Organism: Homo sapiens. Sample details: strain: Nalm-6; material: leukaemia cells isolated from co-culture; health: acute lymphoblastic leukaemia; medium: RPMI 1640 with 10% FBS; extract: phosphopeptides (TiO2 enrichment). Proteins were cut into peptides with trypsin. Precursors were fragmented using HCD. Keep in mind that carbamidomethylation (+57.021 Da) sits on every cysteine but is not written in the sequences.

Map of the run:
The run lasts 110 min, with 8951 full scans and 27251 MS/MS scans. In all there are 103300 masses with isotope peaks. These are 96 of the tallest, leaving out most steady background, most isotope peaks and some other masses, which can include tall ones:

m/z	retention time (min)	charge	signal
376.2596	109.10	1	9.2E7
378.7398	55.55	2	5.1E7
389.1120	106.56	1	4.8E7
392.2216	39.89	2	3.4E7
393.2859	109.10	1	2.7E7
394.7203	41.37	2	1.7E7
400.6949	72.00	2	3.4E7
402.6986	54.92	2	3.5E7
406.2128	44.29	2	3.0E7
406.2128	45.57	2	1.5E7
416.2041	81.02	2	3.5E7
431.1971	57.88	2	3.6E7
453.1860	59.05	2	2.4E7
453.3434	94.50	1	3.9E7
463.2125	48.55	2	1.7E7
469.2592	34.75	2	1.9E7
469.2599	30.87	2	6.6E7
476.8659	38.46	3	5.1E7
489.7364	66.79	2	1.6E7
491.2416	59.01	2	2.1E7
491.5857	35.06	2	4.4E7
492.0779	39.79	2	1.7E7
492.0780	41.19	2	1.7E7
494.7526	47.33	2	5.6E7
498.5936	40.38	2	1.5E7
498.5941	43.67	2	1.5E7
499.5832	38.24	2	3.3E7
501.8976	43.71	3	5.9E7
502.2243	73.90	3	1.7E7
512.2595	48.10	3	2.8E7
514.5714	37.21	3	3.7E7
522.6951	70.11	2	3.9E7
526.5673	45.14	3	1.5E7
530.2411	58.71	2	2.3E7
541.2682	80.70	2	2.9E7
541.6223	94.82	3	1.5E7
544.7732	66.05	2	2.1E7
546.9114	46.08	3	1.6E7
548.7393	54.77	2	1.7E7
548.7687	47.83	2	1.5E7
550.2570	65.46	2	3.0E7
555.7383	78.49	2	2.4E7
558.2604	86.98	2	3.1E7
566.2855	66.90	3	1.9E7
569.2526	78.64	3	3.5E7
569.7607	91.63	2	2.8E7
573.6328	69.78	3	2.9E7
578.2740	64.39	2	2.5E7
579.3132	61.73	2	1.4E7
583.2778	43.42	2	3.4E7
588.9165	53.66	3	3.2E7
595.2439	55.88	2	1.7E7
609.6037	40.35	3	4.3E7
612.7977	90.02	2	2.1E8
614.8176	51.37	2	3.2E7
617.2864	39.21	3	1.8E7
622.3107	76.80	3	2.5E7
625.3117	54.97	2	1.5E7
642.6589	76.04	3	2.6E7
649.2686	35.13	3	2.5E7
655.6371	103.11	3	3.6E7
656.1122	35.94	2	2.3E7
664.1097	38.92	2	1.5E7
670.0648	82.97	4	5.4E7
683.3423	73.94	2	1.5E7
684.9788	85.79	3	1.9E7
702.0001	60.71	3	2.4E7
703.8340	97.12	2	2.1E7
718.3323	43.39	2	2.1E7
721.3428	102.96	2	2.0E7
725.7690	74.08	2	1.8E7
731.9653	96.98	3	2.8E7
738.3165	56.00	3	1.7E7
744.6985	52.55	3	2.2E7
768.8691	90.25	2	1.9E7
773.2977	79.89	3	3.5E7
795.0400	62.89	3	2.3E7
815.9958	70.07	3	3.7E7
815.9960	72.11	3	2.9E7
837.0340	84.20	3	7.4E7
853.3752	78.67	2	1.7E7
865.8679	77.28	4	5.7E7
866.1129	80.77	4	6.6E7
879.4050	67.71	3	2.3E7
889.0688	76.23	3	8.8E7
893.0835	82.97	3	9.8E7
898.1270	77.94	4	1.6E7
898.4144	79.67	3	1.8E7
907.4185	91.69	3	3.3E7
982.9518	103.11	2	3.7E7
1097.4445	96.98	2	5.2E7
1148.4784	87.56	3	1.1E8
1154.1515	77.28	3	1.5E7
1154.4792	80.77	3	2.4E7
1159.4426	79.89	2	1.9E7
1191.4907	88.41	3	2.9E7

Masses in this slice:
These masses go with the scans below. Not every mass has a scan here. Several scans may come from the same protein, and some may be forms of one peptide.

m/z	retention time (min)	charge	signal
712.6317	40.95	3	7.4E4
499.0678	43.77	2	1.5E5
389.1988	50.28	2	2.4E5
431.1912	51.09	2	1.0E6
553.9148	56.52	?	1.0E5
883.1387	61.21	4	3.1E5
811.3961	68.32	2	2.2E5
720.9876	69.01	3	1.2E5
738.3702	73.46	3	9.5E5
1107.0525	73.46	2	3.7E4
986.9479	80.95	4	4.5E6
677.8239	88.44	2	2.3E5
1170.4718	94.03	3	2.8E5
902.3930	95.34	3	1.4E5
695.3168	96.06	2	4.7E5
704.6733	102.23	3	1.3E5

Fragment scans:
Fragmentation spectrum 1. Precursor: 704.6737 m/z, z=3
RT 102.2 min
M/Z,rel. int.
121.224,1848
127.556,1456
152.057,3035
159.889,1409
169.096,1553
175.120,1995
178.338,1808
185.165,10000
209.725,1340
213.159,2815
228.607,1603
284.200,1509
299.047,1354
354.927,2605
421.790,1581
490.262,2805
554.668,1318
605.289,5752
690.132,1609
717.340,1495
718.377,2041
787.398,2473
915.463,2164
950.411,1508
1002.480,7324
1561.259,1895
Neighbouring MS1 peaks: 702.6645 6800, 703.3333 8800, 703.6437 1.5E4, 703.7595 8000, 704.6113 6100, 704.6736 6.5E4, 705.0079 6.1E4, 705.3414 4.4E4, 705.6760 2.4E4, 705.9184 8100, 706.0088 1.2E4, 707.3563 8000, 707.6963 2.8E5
Peptide: LVAAASPSAMLSQS(+79.97)LDLSDR - fairly high, 85%
Protein: Unconventional myosin-IXb (MYO9B, Q13459)
Fragment ions: 175.12: y1 | 185.17: a2 | 213.16: b2 | 284.20: b3 | 490.26: y4 | 605.29: y5 | 718.38: y6 | 787.40: y7-H3PO4 | 915.46: y8-H3PO4 | 950.41: y18++ | 1002.48: y9-H3PO4

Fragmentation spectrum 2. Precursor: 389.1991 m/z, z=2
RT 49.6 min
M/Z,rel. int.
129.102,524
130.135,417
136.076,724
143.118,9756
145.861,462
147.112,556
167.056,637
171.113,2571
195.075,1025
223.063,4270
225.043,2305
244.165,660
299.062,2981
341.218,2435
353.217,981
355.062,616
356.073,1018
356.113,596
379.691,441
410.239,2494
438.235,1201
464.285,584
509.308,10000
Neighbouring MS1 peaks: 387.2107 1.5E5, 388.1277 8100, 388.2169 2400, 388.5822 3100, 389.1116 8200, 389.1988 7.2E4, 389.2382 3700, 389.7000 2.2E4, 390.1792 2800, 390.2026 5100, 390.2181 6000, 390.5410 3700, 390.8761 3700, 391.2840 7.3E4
Peptide: AVVS(+79.97)PPK - high, 99%
Protein: E3 SUMO-protein ligase RanBP2 (RANBP2, P49792) (or a close relative)
Fragment ions: 129.10: y1-H2O | 143.12: a2 | 147.11: y1 | 171.11: b2 | 244.17: y2 | 341.22: y3 | 410.24: y4-H3PO4 | 509.31: y5-H3PO4

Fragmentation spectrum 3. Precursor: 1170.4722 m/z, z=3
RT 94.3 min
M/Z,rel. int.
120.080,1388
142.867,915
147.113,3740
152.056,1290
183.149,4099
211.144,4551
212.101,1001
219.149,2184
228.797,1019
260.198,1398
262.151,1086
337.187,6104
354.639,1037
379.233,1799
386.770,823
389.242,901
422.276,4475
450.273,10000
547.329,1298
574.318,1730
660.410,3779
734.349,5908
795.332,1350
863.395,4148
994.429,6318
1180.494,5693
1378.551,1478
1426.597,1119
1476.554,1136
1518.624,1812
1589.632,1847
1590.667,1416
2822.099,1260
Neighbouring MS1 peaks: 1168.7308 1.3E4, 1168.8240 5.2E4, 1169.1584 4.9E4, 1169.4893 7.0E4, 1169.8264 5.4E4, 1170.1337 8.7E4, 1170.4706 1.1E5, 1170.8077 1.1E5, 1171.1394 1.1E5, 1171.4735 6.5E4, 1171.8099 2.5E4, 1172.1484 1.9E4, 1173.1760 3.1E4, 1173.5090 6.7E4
Peptide: LPPAAPIADSENNNSTMAS(+79.97)AS(+79.97)EGEMECGQELK selected as M+1 - low, 45% / LPPAAPIADS(+79.97)ENNNSTMASAS(+79.97)EGEMECGQELK selected as M+1 - very low, 10% / LPPAAPIADSENNNS(+79.97)TMASAS(+79.97)EGEMECGQELK selected as M+1 - very low, 10% / LPPAAPIADSENNNST(+79.97)MASAS(+79.97)EGEMECGQELK selected as M+1 - very low, 10%
Protein: E3 ubiquitin-protein ligase RNF213 (RNF213, Q63HN8)
Fragment ions for the leading candidate: 147.11: y1 | 183.15: a2 | 211.14: b2 | 260.20: y2 | 337.19: int(PPAA) | 379.23: b4 | 389.24: y3 | 422.28: a5 | 450.27: b5 | 547.33: b6 | 574.32: y5 | 660.41: b7 | 734.35: y6 | 863.40: y7 | 994.43: y8 | 1180.49: y10 | 1378.55: y12-H3PO4 | 1476.55: y12

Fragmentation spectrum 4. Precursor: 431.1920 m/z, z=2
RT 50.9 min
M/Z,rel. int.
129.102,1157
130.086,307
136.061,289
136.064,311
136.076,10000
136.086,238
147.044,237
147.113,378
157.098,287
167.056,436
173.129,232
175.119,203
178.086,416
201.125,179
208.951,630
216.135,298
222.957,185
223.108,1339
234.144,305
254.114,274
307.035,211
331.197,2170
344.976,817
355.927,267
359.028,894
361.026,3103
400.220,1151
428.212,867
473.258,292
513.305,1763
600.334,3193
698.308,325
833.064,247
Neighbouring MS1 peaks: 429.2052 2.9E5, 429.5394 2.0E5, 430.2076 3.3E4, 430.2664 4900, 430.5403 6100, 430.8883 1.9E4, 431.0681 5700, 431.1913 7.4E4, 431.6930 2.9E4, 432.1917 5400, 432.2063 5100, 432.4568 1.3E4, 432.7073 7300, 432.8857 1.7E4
Peptide: YSLS(+79.97)PSK - fairly high, 95%
Protein: E3 SUMO-protein ligase RanBP2 (RANBP2, P49792) (or a close relative)
Fragment ions: 129.10: y1-H2O | 130.09: y1-NH3 | 136.08: immonium Y | 147.11: y1 | 173.13: int(SL-CO) | 201.13: int(SL) | 216.14: y2-H2O | 223.11: a2 | 234.14: y2 | 331.20: y3 | 400.22: y4-H3PO4 | 513.31: y5-H3PO4 | 600.33: y6-H3PO4 | 698.31: y6

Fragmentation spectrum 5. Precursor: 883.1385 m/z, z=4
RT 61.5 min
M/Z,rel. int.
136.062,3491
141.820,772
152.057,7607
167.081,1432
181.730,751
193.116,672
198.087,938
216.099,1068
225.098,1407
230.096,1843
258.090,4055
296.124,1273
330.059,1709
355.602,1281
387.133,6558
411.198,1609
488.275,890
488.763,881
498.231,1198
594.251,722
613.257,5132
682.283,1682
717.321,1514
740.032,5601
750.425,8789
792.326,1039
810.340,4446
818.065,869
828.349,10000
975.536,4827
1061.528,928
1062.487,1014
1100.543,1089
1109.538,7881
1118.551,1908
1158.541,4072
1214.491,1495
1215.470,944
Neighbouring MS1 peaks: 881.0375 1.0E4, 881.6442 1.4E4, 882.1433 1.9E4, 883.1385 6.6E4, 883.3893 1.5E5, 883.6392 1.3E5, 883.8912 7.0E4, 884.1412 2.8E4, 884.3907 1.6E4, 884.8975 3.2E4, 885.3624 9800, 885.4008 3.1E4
Peptide: HSSVSDSQPCEPPSVGTEYSQGAS(+79.97)PQPQHQLK - low, 50% / HSSVSDSQPCEPPS(+79.97)VGTEYSQGASPQPQHQLK - very low, 15% / HSSVSDSQPCEPPSVGTEYS(+79.97)QGASPQPQHQLK - very low, 15% / HSSVSDSQPCEPPSVGT(+79.97)EYSQGASPQPQHQLK - very low, 5%
Protein: Homeobox protein cut-like 1 (CUX1, P39880)
Fragment ions for the leading candidate: 198.09: int(SQ-H2O) | 216.10: int(SQ) | 225.10: b2 | 230.10: int(PC-CO) | 258.09: int(PC) | 387.13: int(PCE) | 411.20: b4 | 488.28: y8++ | 498.23: b5 | 613.26: b6 | 682.28: b7-H2O | 750.43: y6 | 810.34: b8-H2O | 828.35: b8 | 975.54: y8 | 1109.54: y21-H3PO4++ | 1158.54: y21++

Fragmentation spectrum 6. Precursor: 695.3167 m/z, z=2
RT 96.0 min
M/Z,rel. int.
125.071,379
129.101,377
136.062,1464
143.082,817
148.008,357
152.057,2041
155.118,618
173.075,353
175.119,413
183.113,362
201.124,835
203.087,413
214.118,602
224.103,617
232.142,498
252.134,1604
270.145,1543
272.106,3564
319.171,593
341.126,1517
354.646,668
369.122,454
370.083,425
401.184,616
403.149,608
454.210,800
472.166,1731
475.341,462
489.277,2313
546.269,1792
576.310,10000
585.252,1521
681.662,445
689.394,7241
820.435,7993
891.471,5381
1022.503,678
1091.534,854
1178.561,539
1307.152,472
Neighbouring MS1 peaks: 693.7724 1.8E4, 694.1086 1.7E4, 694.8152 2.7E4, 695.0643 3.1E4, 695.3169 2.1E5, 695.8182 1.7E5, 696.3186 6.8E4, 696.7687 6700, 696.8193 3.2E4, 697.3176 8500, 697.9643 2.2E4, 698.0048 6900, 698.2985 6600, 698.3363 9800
Peptide: LSS(+79.97)MAMISGLSGR - high, 98%
Protein: Myosin light chain kinase, smooth muscle (MYLK, Q15746)
Fragment ions: 175.12: y1 | 183.11: b2-H2O | 201.12: b2 | 203.09: int(MA) | 232.14: y2 | 270.15: b3-H3PO4 | 319.17: y3 | 370.08: int(S(+79.97)MA) | 401.18: b4-H3PO4 | 489.28: y5 | 546.27: y11-H3PO4++ | 576.31: y6 | 689.39: y7 | 820.44: y8 | 891.47: y9 | 1022.50: y10 | 1091.53: y11-H3PO4 | 1178.56: y12-H3PO4

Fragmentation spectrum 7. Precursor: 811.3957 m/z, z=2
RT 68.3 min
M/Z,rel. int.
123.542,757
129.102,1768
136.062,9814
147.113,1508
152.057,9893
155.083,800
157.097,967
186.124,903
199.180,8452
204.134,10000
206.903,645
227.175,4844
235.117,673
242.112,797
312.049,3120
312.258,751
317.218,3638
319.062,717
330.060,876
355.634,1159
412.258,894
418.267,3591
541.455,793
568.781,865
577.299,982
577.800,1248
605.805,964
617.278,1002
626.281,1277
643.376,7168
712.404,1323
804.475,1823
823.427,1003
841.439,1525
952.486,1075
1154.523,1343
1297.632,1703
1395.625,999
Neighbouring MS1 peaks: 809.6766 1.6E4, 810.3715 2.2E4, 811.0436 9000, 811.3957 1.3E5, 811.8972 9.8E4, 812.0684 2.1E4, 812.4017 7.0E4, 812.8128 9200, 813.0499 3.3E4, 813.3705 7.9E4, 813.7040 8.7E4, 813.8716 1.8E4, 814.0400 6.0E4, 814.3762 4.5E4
Peptide: LLSGPSQES(+79.97)PQTLGK - high, 99%
Protein: DNA-binding protein REPIN1 (REPIN1, Q9BWE0)
Fragment ions: 129.10: y1-H2O | 147.11: y1 | 155.08: int(GP) | 186.12: y2-H2O | 199.18: a2 | 204.13: y2 | 227.18: b2 | 242.11: int(SGP) | 317.22: y3 | 418.27: y4 | 577.30: y11-H3PO4++ | 577.80: y11-H3PO4++ isotope | 605.81: y12-H3PO4++ | 617.28: y11-H2O++ | 626.28: y11++ | 643.38: y6 | 712.40: y7-H3PO4 | 841.44: y8-H3PO4 | 1154.52: y10 | 1297.63: y13-H3PO4 | 1395.63: y13

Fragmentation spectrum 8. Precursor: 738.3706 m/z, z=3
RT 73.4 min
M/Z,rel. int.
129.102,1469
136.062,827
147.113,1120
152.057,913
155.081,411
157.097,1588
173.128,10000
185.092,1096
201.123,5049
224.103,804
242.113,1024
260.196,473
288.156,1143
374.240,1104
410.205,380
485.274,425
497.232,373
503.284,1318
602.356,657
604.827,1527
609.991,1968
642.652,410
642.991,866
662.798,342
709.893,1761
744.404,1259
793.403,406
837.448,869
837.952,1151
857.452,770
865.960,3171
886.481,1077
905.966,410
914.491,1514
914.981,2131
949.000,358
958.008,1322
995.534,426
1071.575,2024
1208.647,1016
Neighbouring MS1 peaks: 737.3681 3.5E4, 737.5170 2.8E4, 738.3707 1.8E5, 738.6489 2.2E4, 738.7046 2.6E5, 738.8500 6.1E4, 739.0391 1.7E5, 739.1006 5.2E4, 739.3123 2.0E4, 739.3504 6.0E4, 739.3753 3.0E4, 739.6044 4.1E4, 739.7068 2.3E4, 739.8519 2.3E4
Peptide: TVSPGSVS(+79.97)PIHGQGQVVENLK - high, 99%
Protein: Intersectin-2 (ITSN2, Q9NZM3)
Fragment ions: 129.10: y1-H2O | 147.11: y1 | 155.08: int(PG) | 157.10: int(SP-CO) | 173.13: a2 | 185.09: int(SP) | 201.12: b2 | 224.10: int(SPG-H2O) | 242.11: int(SPG) | 260.20: y2 | 288.16: b3 | 374.24: y3 | 485.27: y4-H2O | 503.28: y4 | 602.36: y5 | 604.83: y11++ | 642.65: y18+++ | 642.99: y18+++ isotope | 709.89: y13++ | 744.40: y14-H3PO4++ | 793.40: y14++ | 837.45: y16-H3PO4++ | 837.95: y16-H3PO4++ isotope | 865.96: y17-H3PO4++ | 914.49: y18-H3PO4++ | 958.01: y19-H3PO4++ | 1071.58: y10 | 1208.65: y11

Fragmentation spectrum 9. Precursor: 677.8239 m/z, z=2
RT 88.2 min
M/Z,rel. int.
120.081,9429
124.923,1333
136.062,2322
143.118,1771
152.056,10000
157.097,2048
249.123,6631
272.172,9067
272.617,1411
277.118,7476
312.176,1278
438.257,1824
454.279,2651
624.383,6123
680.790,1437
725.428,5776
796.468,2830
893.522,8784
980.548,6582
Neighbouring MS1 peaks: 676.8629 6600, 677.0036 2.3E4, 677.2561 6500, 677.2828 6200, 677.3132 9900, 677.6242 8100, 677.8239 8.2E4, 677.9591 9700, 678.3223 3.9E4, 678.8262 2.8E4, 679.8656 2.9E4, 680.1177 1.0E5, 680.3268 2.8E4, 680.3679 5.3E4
Peptide: FESPATGILS(+79.97)PR - fairly high, 95%
Protein: E3 SUMO-protein ligase RanBP2 (RANBP2, P49792)
Fragment ions: 120.08: immonium F | 249.12: a2 | 272.17: y2 | 277.12: b2 | 454.28: y4-H3PO4 | 624.38: y6-H3PO4 | 725.43: y7-H3PO4 | 796.47: y8-H3PO4 | 893.52: y9-H3PO4 | 980.55: y10-H3PO4

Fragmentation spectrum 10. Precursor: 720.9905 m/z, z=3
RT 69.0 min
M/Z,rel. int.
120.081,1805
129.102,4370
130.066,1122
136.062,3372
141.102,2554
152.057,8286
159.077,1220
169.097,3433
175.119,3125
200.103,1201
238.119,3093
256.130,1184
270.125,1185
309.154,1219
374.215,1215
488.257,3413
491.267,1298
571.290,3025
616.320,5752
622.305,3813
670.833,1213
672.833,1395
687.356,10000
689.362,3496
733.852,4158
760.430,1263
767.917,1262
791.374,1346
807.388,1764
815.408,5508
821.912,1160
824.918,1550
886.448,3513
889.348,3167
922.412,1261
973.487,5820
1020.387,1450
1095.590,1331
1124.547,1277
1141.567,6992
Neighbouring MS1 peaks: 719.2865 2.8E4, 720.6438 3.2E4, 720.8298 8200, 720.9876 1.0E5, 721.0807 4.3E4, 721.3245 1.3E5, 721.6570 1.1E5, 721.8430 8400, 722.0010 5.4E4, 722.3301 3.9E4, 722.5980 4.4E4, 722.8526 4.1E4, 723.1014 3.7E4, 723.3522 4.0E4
Peptide: ADNPS(+79.97)PNLMPASAQAQNAQR - high, 99%
Protein: Mastermind-like protein 1 (MAML1, Q92585)
Fragment ions: 141.10: int(PA-CO) | 159.08: a2 | 169.10: int(PA) | 175.12: y1 | 200.10: int(AQ) | 238.12: int(PAS-H2O) | 256.13: int(PAS) | 374.22: y3 | 488.26: y4 | 571.29: y11++ | 616.32: y5 | 687.36: y6 | 791.37: b8-H3PO4 | 815.41: y7 | 886.45: y8 | 889.35: b8 | 922.41: b9-H3PO4 | 973.49: y9 | 1020.39: b9 | 1124.55: y11-NH3 | 1141.57: y11

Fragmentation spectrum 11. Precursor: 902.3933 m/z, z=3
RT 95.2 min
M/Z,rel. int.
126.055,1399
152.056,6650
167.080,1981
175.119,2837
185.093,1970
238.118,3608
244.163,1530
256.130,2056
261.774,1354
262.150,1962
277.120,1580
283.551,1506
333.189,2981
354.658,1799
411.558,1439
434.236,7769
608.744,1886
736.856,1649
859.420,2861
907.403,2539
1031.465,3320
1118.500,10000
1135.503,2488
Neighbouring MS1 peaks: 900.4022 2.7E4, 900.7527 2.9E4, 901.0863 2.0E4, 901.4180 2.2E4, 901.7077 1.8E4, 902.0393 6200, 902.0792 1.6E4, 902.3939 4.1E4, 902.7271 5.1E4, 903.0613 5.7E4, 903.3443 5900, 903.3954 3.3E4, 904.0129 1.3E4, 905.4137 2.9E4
Peptide: VTTEEFEAPMPSAVSGDDS(+79.97)QLTASR - fairly high, 90%
Protein: Biorientation of chromosomes in cell division protein 1-like 1 (BOD1L1, Q8NFC6)
Fragment ions: 167.08: int(PS-H2O) | 175.12: y1 | 185.09: int(PS) | 238.12: int(PSA-H2O) | 256.13: int(PSA) | 262.15: y2 | 277.12: int(EF) | 333.19: y3 | 434.24: y4 | 608.74: y11++ | 736.86: y15-H3PO4++ | 859.42: y8-H3PO4 | 907.40: b8 | 1031.47: y10-H3PO4 | 1118.50: y11-H3PO4 | 1135.50: b10

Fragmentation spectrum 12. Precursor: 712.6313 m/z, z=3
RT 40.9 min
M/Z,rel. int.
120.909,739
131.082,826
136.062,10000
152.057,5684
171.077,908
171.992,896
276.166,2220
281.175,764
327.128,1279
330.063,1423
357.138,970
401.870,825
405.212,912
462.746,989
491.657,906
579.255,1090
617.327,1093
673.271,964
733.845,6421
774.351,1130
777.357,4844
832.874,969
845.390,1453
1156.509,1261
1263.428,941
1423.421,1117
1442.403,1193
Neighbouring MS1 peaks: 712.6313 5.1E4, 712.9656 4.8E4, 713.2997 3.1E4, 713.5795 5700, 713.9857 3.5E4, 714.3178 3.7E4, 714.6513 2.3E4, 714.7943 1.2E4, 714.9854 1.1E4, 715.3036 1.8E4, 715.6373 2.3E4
Peptide: S(+79.97)ASEQSPNVSHSAHMTETR - low, 55% / SAS(+79.97)EQSPNVSHSAHMTETR - very low, 30%
Protein: Transcription factor HIVEP3 (HIVEP3, Q5T1R4)
Fragment ions for the leading candidate: 276.17: y2 | 357.14: b4-H3PO4 | 405.21: y3 | 733.85: y13++ | 774.35: y6 | 777.36: y14++ | 832.87: y15-NH3++ | 845.39: y7 | 1156.51: y10

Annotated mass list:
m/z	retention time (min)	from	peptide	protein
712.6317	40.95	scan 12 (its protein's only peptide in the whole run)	S(+79.97)ASEQSPNVSHSAHMTETR (site uncertain)	HIVEP3 (rests on one peptide)
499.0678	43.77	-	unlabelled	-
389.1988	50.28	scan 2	AVVS(+79.97)PPK	RANBP2 (or a close relative)
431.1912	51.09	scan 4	YSLS(+79.97)PSK	RANBP2 (or a close relative)
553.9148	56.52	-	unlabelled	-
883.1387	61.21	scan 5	HSSVSDSQPCEPPSVGTEYSQGAS(+79.97)PQPQHQLK (site uncertain)	CUX1
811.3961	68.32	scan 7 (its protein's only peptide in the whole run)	LLSGPSQES(+79.97)PQTLGK	REPIN1 (rests on one peptide)
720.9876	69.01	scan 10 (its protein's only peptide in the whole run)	ADNPS(+79.97)PNLMPASAQAQNAQR	MAML1 (rests on one peptide)
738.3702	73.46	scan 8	TVSPGSVS(+79.97)PIHGQGQVVENLK	ITSN2
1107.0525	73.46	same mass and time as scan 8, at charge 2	TVSPGSVS(+79.97)PIHGQGQVVENLK	ITSN2
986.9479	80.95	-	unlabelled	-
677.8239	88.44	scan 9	FESPATGILS(+79.97)PR	RANBP2
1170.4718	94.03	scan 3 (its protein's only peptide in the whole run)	LPPAAPIADSENNNSTMAS(+79.97)AS(+79.97)EGEMECGQELK selected as M+1 (site uncertain)	RNF213 (rests on one peptide)
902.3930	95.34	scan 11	VTTEEFEAPMPSAVSGDDS(+79.97)QLTASR	BOD1L1
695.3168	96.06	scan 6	LSS(+79.97)MAMISGLSGR	MYLK
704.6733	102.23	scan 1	LVAAASPSAMLSQS(+79.97)LDLSDR	MYO9B

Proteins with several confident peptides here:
- Scans 2, 4 and 9: 3 peptides of E3 SUMO-protein ligase RanBP2 (RANBP2, P49792). These scans cover residues 785-791, 946-957 and 2507-2513 of its 3224 residues. 2 of the peptides could also come from a close relative.